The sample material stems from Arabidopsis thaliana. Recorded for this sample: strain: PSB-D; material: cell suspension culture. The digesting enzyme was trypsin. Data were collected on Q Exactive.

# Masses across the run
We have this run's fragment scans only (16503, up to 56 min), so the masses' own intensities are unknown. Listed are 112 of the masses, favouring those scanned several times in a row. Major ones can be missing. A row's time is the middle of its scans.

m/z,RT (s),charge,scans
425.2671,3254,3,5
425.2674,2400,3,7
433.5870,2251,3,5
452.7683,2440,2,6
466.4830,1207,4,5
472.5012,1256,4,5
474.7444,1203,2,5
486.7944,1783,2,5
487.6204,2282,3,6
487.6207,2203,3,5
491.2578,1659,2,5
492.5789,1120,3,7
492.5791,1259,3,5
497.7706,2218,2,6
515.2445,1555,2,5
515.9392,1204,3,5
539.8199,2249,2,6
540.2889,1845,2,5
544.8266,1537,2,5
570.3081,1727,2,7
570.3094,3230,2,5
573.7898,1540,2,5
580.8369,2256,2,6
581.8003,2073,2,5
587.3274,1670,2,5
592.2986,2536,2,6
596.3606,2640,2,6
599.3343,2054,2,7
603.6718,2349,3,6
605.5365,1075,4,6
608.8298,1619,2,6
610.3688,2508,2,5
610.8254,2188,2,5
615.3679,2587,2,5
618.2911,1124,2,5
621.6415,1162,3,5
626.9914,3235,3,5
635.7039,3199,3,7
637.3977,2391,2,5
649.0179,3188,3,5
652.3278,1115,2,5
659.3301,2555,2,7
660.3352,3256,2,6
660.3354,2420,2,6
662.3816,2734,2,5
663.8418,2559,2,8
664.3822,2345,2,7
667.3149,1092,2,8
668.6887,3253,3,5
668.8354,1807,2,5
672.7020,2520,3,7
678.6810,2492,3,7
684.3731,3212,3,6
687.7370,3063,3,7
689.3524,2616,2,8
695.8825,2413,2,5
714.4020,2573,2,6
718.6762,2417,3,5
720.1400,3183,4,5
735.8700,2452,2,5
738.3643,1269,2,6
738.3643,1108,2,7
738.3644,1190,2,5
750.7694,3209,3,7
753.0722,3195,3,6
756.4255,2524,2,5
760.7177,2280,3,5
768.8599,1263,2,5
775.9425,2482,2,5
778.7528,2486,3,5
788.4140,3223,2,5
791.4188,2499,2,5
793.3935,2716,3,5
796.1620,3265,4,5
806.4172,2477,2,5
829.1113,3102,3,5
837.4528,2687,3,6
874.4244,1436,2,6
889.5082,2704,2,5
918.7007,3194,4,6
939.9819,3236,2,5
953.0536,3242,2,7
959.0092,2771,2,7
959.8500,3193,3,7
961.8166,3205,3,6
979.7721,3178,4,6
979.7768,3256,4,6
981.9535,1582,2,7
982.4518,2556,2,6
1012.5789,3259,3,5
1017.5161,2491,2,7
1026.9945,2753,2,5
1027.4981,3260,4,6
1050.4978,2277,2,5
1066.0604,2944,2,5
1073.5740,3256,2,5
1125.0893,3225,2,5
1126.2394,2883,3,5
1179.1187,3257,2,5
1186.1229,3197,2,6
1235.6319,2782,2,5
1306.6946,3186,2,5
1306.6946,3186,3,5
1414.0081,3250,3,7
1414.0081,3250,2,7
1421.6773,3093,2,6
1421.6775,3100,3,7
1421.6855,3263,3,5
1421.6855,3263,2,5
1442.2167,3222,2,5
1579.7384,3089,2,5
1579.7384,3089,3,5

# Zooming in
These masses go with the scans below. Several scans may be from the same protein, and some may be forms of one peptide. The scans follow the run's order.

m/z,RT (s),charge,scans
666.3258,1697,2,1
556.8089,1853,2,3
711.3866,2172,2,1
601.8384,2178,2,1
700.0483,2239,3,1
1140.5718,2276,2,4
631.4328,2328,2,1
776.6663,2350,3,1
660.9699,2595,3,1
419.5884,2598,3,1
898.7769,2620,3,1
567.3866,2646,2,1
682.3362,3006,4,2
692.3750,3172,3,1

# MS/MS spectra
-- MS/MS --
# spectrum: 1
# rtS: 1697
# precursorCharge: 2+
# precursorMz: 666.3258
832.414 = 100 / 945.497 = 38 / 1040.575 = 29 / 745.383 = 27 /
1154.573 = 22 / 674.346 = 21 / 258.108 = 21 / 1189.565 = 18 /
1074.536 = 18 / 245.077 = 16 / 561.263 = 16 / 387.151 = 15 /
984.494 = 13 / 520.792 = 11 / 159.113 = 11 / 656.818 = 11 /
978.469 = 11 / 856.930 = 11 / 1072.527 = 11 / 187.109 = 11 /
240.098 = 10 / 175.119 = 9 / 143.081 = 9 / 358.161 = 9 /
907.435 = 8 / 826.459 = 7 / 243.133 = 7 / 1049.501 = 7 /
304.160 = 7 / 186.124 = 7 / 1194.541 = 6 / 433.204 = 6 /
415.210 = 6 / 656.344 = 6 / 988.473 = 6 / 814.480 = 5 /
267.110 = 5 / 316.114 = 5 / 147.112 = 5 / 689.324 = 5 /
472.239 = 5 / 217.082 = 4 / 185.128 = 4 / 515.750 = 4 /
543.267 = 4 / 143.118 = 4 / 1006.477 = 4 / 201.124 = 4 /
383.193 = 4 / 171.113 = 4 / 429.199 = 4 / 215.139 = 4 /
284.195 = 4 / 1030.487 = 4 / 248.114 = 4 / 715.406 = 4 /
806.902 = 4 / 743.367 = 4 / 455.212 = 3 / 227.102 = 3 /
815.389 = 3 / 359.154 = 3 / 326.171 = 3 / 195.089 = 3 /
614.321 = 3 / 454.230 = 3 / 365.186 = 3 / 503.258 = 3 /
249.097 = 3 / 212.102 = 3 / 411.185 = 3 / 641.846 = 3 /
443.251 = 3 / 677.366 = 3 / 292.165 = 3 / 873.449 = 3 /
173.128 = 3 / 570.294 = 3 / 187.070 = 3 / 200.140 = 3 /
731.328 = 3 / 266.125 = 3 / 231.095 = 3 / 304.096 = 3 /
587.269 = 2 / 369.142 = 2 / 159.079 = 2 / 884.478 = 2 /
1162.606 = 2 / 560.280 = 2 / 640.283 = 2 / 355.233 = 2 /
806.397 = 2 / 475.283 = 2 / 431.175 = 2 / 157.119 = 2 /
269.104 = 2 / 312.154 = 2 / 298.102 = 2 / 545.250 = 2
Peptide call: AADELSALQEER
Confidence: near certain, 99%
Interpreted peaks:
- b2, 143.081
- int. LS-28, 173.128
- y1, 175.119
- int. AL, 185.128
- int. AD, 187.070
- int. LS, 201.124
- int. EL-28, 215.139
- int. DE-28, 217.082
- b3-18, 240.098
- int. EL, 243.133
- int. DE, 245.077
- b3, 258.108
- int. ADE-18, 298.102
- y2, 304.160
- int. ADE, 316.114
- int. DEL, 358.161
- a4, 359.154
- b4-18, 369.142
- b4, 387.151
- int. ADEL, 429.199
- y3, 433.204
- y4, 561.263
- b6, 587.269
- y5, 674.346
- y6, 745.383
- y7-17, 815.389
- y7, 832.414
- y8, 945.497
- y9, 1074.536
- y10, 1189.565

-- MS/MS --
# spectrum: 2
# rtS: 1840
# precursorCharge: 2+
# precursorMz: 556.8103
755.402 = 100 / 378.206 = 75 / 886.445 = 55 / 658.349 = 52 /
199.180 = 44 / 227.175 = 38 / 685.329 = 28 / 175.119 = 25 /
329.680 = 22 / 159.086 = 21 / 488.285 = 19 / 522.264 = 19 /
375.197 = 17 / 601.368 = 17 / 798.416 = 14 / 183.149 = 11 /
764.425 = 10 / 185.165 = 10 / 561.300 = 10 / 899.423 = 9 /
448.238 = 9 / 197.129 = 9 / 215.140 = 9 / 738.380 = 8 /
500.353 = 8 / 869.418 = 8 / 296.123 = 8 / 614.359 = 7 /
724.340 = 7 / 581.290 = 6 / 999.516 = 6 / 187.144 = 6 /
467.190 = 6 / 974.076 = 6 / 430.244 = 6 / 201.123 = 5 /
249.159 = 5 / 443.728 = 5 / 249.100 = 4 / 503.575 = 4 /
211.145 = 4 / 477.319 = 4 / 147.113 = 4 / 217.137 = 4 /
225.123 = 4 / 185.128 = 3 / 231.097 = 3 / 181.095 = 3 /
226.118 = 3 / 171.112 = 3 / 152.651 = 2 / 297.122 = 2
Peptide call: IIMPPSALDR
Confidence: near certain, 99%
Interpreted peaks:
- y1, 175.119
- int. AL, 185.128
- a2, 199.180
- b2, 227.175
- y6^2, 329.680
- y7^2, 378.206
- y8^2, 443.728
- y5, 561.300
- int. PPSALD, 581.290
- y6, 658.349
- y7-17, 738.380
- y7, 755.402
- y8-17, 869.418
- y8, 886.445
- y9, 999.516

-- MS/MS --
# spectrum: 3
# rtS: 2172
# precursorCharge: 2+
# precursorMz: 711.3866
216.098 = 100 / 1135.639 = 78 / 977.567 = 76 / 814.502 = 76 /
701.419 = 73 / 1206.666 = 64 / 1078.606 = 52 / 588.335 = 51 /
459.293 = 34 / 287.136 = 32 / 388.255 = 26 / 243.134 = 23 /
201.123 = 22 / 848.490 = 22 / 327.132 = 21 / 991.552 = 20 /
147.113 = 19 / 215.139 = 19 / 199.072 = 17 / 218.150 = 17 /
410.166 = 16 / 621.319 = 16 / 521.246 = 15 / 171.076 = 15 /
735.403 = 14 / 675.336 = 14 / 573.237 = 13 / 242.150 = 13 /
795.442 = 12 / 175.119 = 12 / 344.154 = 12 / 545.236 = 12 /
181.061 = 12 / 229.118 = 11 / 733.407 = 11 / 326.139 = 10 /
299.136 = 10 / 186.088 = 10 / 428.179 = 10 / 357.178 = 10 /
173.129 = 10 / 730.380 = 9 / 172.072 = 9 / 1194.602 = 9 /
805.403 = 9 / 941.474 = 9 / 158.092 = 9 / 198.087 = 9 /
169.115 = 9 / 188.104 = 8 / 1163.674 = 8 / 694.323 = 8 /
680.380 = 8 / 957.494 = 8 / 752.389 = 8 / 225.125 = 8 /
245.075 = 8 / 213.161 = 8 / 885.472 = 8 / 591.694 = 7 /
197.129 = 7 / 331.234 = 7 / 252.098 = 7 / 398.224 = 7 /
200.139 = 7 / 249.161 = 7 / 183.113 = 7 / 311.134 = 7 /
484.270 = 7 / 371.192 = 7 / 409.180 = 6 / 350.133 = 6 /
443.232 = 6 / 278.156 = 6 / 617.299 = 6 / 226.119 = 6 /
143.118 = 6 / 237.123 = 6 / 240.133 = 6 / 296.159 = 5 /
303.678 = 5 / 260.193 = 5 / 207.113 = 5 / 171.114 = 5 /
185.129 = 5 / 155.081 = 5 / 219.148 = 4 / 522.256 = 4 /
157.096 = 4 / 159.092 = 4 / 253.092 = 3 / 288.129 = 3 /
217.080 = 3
Peptide call: TNAGTYLLEAGLAK
Confidence: near certain, 99%
Interpreted peaks:
- int. GL-28, 143.118
- y1, 147.113
- int. NA-28, 158.092
- int. GL, 171.114
- int. LA, 185.129
- int. NA, 186.088
- a2, 188.104
- b2-18, 198.087
- b2-17, 199.072
- y2-18, 200.139
- y2-17, 201.123
- int. LE-28, 215.139
- b2, 216.098
- y2, 218.150
- int. LE-18, 225.125
- int. AGL, 242.150
- int. LE, 243.134
- b3, 287.136
- b4-17, 327.132
- y3, 331.234
- b4, 344.154
- int. LEAG, 371.192
- y4, 388.255
- b5-17, 428.179
- y5, 459.293
- y6, 588.335
- y7, 701.419
- y8, 814.502
- y9, 977.567
- y10, 1078.606
- y11, 1135.639
- y12, 1206.666

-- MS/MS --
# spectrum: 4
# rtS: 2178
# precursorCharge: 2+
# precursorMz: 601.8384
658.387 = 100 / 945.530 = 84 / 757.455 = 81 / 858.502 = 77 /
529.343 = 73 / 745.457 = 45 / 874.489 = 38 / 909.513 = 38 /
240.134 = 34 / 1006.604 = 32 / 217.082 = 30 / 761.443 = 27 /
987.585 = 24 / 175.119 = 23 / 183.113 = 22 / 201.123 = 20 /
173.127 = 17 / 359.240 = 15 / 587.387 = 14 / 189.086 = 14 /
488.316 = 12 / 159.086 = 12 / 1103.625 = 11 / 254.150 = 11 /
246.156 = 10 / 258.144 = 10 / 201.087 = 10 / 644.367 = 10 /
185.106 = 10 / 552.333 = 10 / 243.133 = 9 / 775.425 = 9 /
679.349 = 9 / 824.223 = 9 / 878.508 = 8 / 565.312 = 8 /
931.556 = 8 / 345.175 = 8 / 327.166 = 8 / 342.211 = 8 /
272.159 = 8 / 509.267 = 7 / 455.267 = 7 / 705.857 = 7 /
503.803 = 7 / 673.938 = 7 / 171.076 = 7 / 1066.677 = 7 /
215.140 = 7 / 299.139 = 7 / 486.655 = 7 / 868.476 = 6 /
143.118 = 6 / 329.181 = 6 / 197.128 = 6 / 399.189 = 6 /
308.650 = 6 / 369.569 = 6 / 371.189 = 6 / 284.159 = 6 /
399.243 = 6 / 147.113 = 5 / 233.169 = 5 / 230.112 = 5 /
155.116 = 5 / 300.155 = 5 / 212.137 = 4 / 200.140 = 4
Peptide call: GSLSTVEGILAR
Confidence: near certain, 99%
Interpreted peaks:
- int. ST-18, 171.076
- int. SL-28, 173.127
- y1, 175.119
- int. SL-18, 183.113
- int. ST, 189.086
- int. SL, 201.123
- b3-18, 240.134
- y2, 246.156
- b3, 258.144
- int. EGI, 300.155
- b4-18, 327.166
- y3-17, 342.211
- b4, 345.175
- y3, 359.240
- y5, 529.343
- y6, 658.387
- y7, 757.455
- y8, 858.502
- y9, 945.530

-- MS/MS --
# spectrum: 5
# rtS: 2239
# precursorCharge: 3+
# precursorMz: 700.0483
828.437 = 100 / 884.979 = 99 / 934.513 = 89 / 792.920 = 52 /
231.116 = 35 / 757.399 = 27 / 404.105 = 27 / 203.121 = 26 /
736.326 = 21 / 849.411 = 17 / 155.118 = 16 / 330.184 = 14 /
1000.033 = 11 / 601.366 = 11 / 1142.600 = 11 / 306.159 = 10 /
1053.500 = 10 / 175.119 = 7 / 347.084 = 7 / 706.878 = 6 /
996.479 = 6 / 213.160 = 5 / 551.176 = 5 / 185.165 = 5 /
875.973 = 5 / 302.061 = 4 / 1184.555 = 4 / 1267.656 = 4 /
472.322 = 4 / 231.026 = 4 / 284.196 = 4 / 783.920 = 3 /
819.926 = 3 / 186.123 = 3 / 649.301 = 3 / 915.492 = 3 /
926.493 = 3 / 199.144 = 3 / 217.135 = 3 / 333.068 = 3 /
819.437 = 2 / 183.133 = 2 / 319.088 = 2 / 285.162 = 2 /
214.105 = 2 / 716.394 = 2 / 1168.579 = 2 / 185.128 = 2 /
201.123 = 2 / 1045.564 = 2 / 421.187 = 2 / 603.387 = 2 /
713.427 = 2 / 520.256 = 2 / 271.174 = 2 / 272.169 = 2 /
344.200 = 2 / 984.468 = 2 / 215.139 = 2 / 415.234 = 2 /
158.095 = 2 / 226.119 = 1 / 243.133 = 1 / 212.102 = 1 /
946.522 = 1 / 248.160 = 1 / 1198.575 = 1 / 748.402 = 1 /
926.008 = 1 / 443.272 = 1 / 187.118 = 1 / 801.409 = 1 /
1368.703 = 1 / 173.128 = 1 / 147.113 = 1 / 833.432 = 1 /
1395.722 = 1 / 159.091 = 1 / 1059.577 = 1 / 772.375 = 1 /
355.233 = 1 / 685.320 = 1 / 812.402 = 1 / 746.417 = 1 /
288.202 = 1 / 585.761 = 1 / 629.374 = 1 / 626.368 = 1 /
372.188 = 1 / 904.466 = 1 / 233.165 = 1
Peptide call: VMVLAATNRPSELDEAILR
Confidence: near certain, 99%
Interpreted peaks:
- y1, 175.119
- int. LA, 185.128
- int. VL-28, 185.165
- a2, 203.121
- int. VL, 213.160
- int. EL-28, 215.139
- b2, 231.116
- int. EL, 243.133
- y2-17, 271.174
- int. VLA, 284.196
- y2, 288.202
- b3, 330.184
- int. MVL, 344.200
- int. VLAA, 355.233
- int. MVLA, 415.234
- b4, 443.272
- y4, 472.322
- y5, 601.366
- y12^2, 706.878
- y6, 716.394
- y13-18^2, 748.402
- y13^2, 757.399
- y14-18^2, 783.920
- y14^2, 792.920
- y15-18^2, 819.437
- y15-17^2, 819.926
- y15^2, 828.437
- y16-18^2, 875.973
- y16^2, 884.979
- y17-17^2, 926.008
- y17^2, 934.513
- y18^2, 1000.033
- y10, 1142.600
- y12-17, 1395.722

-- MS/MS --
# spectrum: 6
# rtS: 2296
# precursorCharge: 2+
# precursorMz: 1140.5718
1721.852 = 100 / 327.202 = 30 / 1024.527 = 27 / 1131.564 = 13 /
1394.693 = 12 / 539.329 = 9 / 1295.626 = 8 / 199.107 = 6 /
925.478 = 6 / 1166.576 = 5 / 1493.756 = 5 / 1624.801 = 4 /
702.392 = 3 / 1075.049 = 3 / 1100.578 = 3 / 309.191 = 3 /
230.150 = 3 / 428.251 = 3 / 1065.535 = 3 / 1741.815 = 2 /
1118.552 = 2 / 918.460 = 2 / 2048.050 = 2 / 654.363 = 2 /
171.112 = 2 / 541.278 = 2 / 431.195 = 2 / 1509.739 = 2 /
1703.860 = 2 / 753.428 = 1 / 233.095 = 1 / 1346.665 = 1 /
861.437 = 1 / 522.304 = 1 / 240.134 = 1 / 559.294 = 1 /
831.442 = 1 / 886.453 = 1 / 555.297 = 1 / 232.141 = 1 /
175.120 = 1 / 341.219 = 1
Peptide call: MTPTKPMVVETFSEYPPLGR
Confidence: near certain, 99%
Interpreted peaks:
- int. LG, 171.112
- y1, 175.120
- int. TP, 199.107
- int. TK, 230.150
- y2, 232.141
- b2, 233.095
- int. PTK-18, 309.191
- int. PTK, 327.202
- int. TPTK, 428.251
- b4, 431.195
- y5-17, 522.304
- y5, 539.329
- b5-18, 541.278
- int. PTKPM, 555.297
- b5, 559.294
- int. PTKPMV, 654.363
- y6, 702.392
- y7, 831.442
- y15^2, 861.437
- b8, 886.453
- y8, 918.460
- y16^2, 925.478
- y18^2, 1024.527
- y9, 1065.535
- y19^2, 1075.049
- precursor-18^2, 1131.564
- y10, 1166.576
- y11, 1295.626
- y12, 1394.693
- y13, 1493.756
- y14, 1624.801
- y15, 1721.852
- b15, 1741.815
- y18, 2048.050

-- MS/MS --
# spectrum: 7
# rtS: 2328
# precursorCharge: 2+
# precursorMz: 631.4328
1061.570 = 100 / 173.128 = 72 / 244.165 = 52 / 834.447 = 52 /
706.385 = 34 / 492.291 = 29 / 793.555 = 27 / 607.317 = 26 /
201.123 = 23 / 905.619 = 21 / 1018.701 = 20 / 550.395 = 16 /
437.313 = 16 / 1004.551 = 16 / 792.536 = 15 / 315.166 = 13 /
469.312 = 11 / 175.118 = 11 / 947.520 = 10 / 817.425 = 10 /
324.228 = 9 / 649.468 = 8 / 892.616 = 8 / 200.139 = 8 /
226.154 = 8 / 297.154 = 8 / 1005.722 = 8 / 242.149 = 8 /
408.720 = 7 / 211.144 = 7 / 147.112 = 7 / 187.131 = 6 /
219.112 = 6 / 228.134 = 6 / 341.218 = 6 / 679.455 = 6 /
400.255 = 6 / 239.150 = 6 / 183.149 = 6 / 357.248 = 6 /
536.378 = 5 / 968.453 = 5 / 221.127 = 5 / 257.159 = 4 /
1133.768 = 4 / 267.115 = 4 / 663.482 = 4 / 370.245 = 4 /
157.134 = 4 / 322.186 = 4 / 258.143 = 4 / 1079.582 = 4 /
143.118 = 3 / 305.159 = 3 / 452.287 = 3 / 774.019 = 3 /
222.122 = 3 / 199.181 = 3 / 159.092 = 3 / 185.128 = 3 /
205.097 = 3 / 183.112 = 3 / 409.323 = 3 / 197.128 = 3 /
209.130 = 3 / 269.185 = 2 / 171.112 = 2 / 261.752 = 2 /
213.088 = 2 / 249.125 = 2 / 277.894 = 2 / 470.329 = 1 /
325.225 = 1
Peptide call: KQLVPLLLIPK
Confidence: near certain, 99%
Interpreted peaks:
- y1, 147.112
- y2-18, 226.154
- b2-18, 239.150
- y2, 244.165
- b2, 257.159
- int. PLL, 324.228
- int. QLV, 341.218
- y3, 357.248
- b3, 370.245
- int. PLLL, 437.313
- b4-17, 452.287
- b4, 469.312
- y4, 470.329
- int. PLLLI, 550.395
- b6, 679.455
- b7, 792.536
- y7, 793.555
- y8, 892.616
- b8, 905.619
- y9, 1005.722
- b9, 1018.701
- y10, 1133.768
Probably mixed in: SIGGIQVDGLFR (2+), giving y1 175.118, b2 201.123, b3 258.143, b4 315.166, y2 322.186, y4 492.291, y5 607.317, y6 706.385, y7 834.447, y9 1004.551, y10 1061.570

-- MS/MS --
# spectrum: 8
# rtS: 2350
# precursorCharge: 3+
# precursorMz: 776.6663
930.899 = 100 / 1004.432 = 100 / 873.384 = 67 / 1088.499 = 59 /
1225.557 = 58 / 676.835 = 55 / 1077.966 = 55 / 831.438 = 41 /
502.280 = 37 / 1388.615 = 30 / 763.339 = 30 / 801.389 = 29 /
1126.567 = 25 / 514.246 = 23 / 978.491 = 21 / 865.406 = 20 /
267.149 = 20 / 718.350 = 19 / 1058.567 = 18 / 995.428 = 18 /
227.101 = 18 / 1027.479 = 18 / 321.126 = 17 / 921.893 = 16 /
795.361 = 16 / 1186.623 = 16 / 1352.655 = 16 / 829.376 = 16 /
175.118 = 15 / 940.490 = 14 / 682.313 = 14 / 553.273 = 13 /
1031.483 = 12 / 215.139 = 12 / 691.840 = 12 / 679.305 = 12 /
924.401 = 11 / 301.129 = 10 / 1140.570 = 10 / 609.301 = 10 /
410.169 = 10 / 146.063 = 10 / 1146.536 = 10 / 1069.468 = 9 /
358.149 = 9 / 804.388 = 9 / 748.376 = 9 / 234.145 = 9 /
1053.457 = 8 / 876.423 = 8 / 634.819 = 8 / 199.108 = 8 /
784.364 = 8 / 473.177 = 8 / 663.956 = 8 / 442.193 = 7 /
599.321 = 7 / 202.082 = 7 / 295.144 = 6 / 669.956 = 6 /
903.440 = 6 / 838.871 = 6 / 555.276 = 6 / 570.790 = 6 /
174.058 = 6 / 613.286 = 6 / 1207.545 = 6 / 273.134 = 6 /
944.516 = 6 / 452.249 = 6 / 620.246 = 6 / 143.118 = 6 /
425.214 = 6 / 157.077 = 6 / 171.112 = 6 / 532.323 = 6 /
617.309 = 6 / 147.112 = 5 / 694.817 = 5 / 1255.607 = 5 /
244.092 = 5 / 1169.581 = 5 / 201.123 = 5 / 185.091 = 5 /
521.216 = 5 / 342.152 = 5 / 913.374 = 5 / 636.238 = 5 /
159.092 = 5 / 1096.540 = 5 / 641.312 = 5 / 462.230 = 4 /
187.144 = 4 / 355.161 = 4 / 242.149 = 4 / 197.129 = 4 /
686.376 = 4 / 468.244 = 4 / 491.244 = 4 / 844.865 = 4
Peptide call: (ac)-MFFDGYHYHGTTFEQSYR
Confidence: near certain, 99%
Interpreted peaks:
- a1, 146.063
- b1, 174.058
- y1, 175.118
- int. FF-28, 267.149
- int. YH-28, 273.134
- int. FF, 295.144
- int. YH, 301.129
- b2, 321.126
- int. GYH, 358.149
- int. FFD, 410.169
- y3, 425.214
- int. DGYH, 473.177
- int. GYHY, 521.216
- y4, 553.273
- y10^2, 613.286
- y16^3, 669.956
- y5, 682.313
- y11^2, 694.817
- y12^2, 763.339
- y6, 829.376
- y13^2, 844.865
- y14^2, 873.384
- y15-18^2, 921.893
- y15^2, 930.899
- y16-18^2, 995.428
- y16^2, 1004.432
- y8, 1031.483
- y17^2, 1077.966
- y9, 1088.499
- y10-18, 1207.545
- y10, 1225.557
- y11, 1388.615

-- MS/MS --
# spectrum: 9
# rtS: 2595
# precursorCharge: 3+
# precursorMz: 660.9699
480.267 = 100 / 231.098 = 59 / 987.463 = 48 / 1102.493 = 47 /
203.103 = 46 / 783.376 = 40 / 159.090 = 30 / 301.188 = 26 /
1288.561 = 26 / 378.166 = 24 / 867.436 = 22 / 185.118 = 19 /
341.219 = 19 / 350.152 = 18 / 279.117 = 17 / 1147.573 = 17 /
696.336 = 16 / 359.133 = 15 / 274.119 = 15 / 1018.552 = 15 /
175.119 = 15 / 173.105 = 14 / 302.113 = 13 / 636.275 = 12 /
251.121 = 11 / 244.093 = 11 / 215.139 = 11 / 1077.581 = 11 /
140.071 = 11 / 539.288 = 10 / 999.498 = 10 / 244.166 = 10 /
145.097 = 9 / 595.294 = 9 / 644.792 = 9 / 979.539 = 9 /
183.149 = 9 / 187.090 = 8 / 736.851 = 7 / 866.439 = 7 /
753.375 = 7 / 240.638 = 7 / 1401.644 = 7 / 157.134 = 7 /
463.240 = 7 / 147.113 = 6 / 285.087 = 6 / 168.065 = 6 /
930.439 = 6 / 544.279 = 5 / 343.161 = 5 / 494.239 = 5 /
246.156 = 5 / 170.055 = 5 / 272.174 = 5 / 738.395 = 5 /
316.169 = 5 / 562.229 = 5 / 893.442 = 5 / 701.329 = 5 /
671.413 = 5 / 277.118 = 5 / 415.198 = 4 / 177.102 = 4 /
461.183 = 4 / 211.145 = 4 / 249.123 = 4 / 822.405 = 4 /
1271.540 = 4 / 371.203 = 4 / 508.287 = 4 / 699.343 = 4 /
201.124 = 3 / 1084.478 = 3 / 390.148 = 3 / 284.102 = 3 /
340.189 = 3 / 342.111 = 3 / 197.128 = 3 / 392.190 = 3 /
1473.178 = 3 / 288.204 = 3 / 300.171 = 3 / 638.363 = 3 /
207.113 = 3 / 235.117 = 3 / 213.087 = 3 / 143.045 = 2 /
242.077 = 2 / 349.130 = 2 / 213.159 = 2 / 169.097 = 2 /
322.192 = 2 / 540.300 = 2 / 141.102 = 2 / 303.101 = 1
Peptide call: TEFMALWDGFSTDPHAR
Confidence: near certain, 99%
Interpreted peaks:
- immonium W, 159.090
- y1, 175.119
- a2, 203.103
- b2-18, 213.087
- b2, 231.098
- int. PH, 235.117
- y4^2, 240.638
- y2, 246.156
- int. EF-28, 249.123
- int. FM-28, 251.121
- int. LW-28, 272.174
- int. WD-28, 274.119
- int. EF, 277.118
- int. FM, 279.117
- int. LW, 300.171
- int. WD, 302.113
- int. MAL, 316.169
- int. FMA, 350.152
- int. WDG, 359.133
- b3, 378.166
- y7^2, 392.190
- int. LWD, 415.198
- y4-17, 463.240
- y4, 480.267
- y9^2, 494.239
- b5-18, 562.229
- y5, 595.294
- y11-17^2, 636.275
- y11^2, 644.792
- y6, 696.336
- y12^2, 701.329
- y13^2, 736.851
- y7, 783.376
- y8, 930.439
- y9, 987.463
- y10-18, 1084.478
- y10, 1102.493
- y11-17, 1271.540
- y11, 1288.561
- y12, 1401.644

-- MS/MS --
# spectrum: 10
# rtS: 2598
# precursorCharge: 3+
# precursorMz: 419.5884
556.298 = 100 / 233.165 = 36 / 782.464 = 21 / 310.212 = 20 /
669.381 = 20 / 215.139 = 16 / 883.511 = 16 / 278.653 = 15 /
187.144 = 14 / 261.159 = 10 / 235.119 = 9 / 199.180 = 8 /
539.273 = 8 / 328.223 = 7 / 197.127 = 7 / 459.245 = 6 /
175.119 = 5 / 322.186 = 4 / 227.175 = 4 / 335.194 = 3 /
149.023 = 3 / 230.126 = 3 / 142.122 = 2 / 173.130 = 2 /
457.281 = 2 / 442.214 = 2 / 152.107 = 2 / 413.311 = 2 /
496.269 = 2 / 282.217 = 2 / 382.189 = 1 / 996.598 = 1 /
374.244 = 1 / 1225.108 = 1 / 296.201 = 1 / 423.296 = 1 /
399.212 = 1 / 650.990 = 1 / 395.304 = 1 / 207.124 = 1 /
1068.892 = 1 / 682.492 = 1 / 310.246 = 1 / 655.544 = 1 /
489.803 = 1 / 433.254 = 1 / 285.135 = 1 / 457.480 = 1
Peptide call: FLLTLIPHFR
Confidence: near certain, 99%
Interpreted peaks:
- y1, 175.119
- int. LT-28, 187.144
- int. LT-18, 197.127
- int. LL-28, 199.180
- int. PH-28, 207.124
- int. LT, 215.139
- int. LL, 227.175
- y3^2, 230.126
- a2, 233.165
- int. PH, 235.119
- b2, 261.159
- y4^2, 278.653
- int. HF, 285.135
- int. LLT-18, 310.212
- y2, 322.186
- int. LLT, 328.223
- y5^2, 335.194
- b3, 374.244
- int. PHF, 382.189
- y7-18^2, 433.254
- y3-17, 442.214
- b4-18, 457.281
- y3, 459.245
- y4-17, 539.273
- y4, 556.298
- y5, 669.381
- y6, 782.464
- y7, 883.511
- y8, 996.598

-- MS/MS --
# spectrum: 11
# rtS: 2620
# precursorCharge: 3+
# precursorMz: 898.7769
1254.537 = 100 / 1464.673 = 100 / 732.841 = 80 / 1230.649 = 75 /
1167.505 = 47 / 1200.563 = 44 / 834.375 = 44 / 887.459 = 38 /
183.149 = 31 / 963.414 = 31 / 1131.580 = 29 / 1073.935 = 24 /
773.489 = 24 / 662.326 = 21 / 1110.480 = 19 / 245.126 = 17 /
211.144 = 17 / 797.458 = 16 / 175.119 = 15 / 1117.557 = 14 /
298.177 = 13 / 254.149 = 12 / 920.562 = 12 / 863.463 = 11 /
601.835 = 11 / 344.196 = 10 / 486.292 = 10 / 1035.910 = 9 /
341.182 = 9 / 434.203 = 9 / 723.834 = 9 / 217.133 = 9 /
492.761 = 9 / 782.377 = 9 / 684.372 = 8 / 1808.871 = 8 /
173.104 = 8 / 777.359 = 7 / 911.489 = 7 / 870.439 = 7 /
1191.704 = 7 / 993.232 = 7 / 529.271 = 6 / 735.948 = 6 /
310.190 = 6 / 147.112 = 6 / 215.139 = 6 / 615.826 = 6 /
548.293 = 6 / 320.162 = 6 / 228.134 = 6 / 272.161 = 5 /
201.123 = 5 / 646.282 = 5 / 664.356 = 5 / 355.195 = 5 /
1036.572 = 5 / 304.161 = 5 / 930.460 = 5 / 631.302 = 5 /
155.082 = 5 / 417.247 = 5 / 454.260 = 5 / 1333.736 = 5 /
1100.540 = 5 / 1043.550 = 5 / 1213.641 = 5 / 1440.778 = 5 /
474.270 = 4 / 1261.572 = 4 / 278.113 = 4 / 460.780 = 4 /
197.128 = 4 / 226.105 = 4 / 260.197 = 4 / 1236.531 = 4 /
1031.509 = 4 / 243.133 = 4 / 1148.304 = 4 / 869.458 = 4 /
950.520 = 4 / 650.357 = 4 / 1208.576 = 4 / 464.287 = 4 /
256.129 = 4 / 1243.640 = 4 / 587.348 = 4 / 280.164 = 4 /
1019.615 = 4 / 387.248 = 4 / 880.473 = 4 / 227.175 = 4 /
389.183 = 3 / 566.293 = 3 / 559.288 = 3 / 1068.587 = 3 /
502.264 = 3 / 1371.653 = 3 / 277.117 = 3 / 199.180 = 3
Peptide call: VGYNPDKIPFVPISGFEGDNMIER
Confidence: near certain, 99%
Interpreted peaks:
- y1, 175.119
- int. IP-28, 183.149
- int. VP, 197.128
- int. IS, 201.123
- int. IP, 211.144
- int. PF-28, 217.133
- int. IE, 243.133
- int. PF, 245.126
- int. FE, 277.117
- int. YN, 278.113
- int. PIS-18, 280.164
- int. PIS, 298.177
- y2, 304.161
- b3, 320.162
- int. PDK, 341.182
- int. PFV, 344.196
- int. PISG, 355.195
- y6^2, 389.183
- y3, 417.247
- b4, 434.203
- b9^2, 492.761
- int. PISGF, 502.264
- b10^2, 566.293
- b11^2, 615.826
- b6, 646.282
- y5, 662.326
- b12^2, 664.356
- y13-18^2, 723.834
- y13^2, 732.841
- y6, 777.359
- y14^2, 782.377
- y7, 834.375
- b8-18, 869.458
- b8-17, 870.439
- b8, 887.459
- y8, 963.414
- y9, 1110.480
- b10, 1131.580
- y10, 1167.505
- b11, 1230.649
- y11-18, 1236.531
- y11, 1254.537
- b13, 1440.778
- y13, 1464.673
Probably mixed in: ITGVIASLLSSQVPEQR (2+), giving b2 215.139, b3 272.161, y4 529.271, y8 930.460, y9 1043.550

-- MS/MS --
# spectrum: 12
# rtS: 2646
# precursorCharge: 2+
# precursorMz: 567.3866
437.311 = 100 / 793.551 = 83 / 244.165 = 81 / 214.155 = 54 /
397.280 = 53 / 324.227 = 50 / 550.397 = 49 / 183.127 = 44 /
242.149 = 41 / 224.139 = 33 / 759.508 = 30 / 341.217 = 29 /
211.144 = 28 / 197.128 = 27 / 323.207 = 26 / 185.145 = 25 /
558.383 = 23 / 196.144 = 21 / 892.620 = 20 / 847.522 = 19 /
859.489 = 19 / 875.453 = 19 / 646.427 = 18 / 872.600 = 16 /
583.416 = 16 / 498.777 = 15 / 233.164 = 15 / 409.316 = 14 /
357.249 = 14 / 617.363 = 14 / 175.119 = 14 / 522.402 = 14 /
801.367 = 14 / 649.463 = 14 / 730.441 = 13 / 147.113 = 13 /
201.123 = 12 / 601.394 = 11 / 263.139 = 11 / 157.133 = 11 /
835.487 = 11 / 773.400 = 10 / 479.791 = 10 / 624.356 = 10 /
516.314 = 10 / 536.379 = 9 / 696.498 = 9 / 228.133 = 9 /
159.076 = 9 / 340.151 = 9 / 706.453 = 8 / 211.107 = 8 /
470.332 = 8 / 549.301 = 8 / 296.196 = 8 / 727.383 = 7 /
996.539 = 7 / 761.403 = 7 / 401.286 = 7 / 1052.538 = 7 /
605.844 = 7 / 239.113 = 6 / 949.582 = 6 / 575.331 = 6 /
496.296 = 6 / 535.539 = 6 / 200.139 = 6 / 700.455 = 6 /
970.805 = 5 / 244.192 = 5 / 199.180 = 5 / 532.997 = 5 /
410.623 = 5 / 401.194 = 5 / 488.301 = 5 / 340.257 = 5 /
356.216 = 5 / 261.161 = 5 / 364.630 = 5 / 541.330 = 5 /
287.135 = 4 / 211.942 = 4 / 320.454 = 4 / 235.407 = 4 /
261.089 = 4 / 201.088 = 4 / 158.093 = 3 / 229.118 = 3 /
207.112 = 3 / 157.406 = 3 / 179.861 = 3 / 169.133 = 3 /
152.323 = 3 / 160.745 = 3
Relative to scan 7, the neutral mass is about 128.09 Da lighter. The peaks in common include scan 7's y1, y2, y3, y4, y7 and y8. Shifted by that mass: that scan's b3 to 242.149 (b2 here), b4 to 341.217 (b3 here).
Peptide call: QLVPLLLIPK
Confidence: near certain, 99%
Interpreted peaks:
- y1, 147.113
- a2, 214.155
- b2-18, 224.139
- b2, 242.149
- y2, 244.165
- b3-18, 323.207
- int. PLL, 324.227
- int. LLL, 340.257
- b3, 341.217
- y3, 357.249
- y7^2, 397.280
- int. PLLL, 437.311
- y4, 470.332
- int. PLLLI, 550.397
- precursor-18^2, 558.383
- y5, 583.416
- b6-18, 646.427
- y6, 696.498
- b7-18, 759.508
- y7, 793.551
- b8-18, 872.600
- y8, 892.620
Probably mixed in: SAQFVLDLLK (2+), giving b2 159.076, b3 287.135, y5 601.394, y6 700.455, y7 847.522

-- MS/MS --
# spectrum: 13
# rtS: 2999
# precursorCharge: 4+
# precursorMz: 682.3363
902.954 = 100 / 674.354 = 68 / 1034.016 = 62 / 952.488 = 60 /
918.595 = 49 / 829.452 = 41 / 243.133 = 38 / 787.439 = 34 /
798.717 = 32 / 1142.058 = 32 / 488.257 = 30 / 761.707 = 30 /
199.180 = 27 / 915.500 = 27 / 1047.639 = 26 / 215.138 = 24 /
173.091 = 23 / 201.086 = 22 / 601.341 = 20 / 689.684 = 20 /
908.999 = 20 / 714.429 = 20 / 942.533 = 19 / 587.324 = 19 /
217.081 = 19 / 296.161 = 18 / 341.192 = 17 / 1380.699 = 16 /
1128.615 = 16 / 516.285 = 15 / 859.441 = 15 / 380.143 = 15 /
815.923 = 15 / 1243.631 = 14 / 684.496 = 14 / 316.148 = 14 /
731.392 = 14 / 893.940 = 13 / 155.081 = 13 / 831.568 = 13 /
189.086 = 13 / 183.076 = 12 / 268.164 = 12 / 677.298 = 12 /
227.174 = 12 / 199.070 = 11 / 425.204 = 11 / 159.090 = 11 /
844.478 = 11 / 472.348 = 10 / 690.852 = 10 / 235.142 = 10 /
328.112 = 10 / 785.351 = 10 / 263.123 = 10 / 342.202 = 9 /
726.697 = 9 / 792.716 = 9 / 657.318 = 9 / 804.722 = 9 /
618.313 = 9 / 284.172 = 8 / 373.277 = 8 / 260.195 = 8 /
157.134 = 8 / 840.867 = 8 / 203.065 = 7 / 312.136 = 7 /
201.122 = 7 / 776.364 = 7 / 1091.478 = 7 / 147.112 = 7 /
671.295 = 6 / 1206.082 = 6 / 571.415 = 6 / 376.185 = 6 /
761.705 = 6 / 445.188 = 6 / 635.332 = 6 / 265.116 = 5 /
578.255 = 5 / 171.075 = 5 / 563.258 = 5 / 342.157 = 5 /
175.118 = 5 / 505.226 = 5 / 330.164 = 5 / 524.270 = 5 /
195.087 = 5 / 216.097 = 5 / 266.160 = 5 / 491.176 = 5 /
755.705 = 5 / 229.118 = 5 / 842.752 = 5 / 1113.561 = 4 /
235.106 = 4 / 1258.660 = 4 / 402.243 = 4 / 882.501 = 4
Peptide call: no peptide assigned
Part of the spectrum fits: LLDFLEIASQQLSANLNR (3+), giving y1 175.118, b2 227.174, b3 342.202, y3 402.243, y4 516.285, y5 587.324, y6 674.354, y7 787.439, b7 844.478, y8 915.500, b11 1258.660

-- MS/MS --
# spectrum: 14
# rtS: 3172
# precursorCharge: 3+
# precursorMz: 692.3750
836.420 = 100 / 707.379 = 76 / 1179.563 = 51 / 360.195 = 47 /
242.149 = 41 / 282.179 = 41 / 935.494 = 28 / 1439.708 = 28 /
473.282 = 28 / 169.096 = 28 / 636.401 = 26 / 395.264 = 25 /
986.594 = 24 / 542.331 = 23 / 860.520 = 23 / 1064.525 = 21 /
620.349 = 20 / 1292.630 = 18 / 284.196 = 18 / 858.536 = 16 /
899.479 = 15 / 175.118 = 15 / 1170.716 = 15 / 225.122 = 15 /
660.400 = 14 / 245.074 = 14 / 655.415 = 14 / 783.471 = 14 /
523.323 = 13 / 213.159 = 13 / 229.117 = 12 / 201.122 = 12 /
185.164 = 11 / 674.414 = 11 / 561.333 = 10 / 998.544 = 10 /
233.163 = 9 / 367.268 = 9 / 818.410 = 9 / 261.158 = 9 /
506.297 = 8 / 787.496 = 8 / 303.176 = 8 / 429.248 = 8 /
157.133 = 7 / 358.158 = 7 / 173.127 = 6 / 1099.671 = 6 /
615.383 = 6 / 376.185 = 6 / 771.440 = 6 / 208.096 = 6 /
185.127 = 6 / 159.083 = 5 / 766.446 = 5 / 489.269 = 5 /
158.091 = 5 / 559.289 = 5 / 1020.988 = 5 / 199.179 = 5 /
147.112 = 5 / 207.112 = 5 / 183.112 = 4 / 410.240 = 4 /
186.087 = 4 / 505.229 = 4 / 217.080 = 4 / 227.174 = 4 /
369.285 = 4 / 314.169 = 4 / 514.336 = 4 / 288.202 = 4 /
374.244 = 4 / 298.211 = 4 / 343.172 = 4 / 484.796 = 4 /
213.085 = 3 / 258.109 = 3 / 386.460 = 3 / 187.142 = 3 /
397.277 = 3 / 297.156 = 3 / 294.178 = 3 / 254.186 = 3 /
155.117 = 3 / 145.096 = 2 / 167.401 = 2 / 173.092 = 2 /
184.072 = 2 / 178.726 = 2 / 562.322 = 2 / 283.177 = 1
Peptide call: LQPAIIFIDEVESFLGQR
Confidence: near certain, 99%
Interpreted peaks:
- int. AI-28, 157.133
- y1-17, 158.091
- int. PA, 169.096
- y1, 175.118
- int. AI, 185.127
- int. GQ, 186.087
- int. II-28, 199.179
- int. ID-28, 201.122
- int. ES, 217.080
- b2-17, 225.122
- int. II, 227.174
- int. ID, 229.117
- int. IF-28, 233.163
- b2, 242.149
- int. DE, 245.074
- int. IF, 261.158
- int. PAI, 282.179
- int. QPA, 297.156
- int. AII, 298.211
- y2, 303.176
- y3-17, 343.172
- int. IDE, 358.158
- y3, 360.195
- int. IIF, 374.244
- int. FID, 376.185
- int. PAII, 395.264
- b4, 410.240
- y4, 473.282
- int. IFID, 489.269
- int. FIDE, 505.229
- b5-17, 506.297
- b5, 523.323
- int. PAIIF, 542.331
- y5, 620.349
- b6, 636.401
- int. PAIIFI, 655.415
- y6, 707.379
- b7-17, 766.446
- b7, 783.471
- y7-18, 818.410
- y7, 836.420
- y8, 935.494
- y9, 1064.525
- y10, 1179.563
- y11, 1292.630
- y12, 1439.708

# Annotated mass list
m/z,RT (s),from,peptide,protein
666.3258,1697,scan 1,AADELSALQEER,hypothetical protein (A0A7G2FCY5)
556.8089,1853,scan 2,IIMPPSALDR,hypothetical protein (A0A5S9WZU6)
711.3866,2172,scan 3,TNAGTYLLEAGLAK,TSN2
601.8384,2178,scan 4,GSLSTVEGILAR,hypothetical protein (A0A7G2FCY5)
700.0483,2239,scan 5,VMVLAATNRPSELDEAILR,AAA+ ATPase domain-containing protein (A0A178V5Z4)
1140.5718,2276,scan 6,MTPTKPMVVETFSEYPPLGR,A1
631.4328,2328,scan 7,KQLVPLLLIPK,CEQORH
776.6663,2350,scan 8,(ac)-MFFDGYHYHGTTFEQSYR,hypothetical protein (A0A5S9WZU6)
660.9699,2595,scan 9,TEFMALWDGFSTDPHAR,AAA+ ATPase domain-containing protein (A0A178V5Z4)
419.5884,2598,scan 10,FLLTLIPHFR,hypothetical protein (A0A7G2FCY5)
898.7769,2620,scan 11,VGYNPDKIPFVPISGFEGDNMIER,A1
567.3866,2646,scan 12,QLVPLLLIPK,CEQORH
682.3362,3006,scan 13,unassigned,-
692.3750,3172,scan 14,LQPAIIFIDEVESFLGQR,AAA+ ATPase domain-containing protein (A0A178V5Z4)

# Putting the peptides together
- Scans 1, 4 and 10: 3 peptides of hypothetical protein (AT9943_LOCUS19789, A0A7G2FCY5). These scans cover residues 46-55 and 127-150 of its 498 residues.
- Scans 2 and 8: 2 peptides of hypothetical protein (At2g21270, A0A5S9WZU6). These scans cover residues 1-18 and 36-45 of its 319 residues.
- Scans 5, 9 and 14: 3 peptides of AAA+ ATPase domain-containing protein (At4g27680, A0A178V5Z4). These scans cover residues 177-194 and 207-242 of its 398 residues.
- Scans 6 and 11: 2 peptides of Elongation factor 1-alpha 1 (A1, P0DH99). These scans cover residues 181-204 and 392-411 of its 449 residues.
- Scans 7 and 12: 2 peptides of Chloroplast envelope quinone oxidoreductase homolog (CEQORH, Q9SV68). These scans cover residues 270-280 of its 329 residues.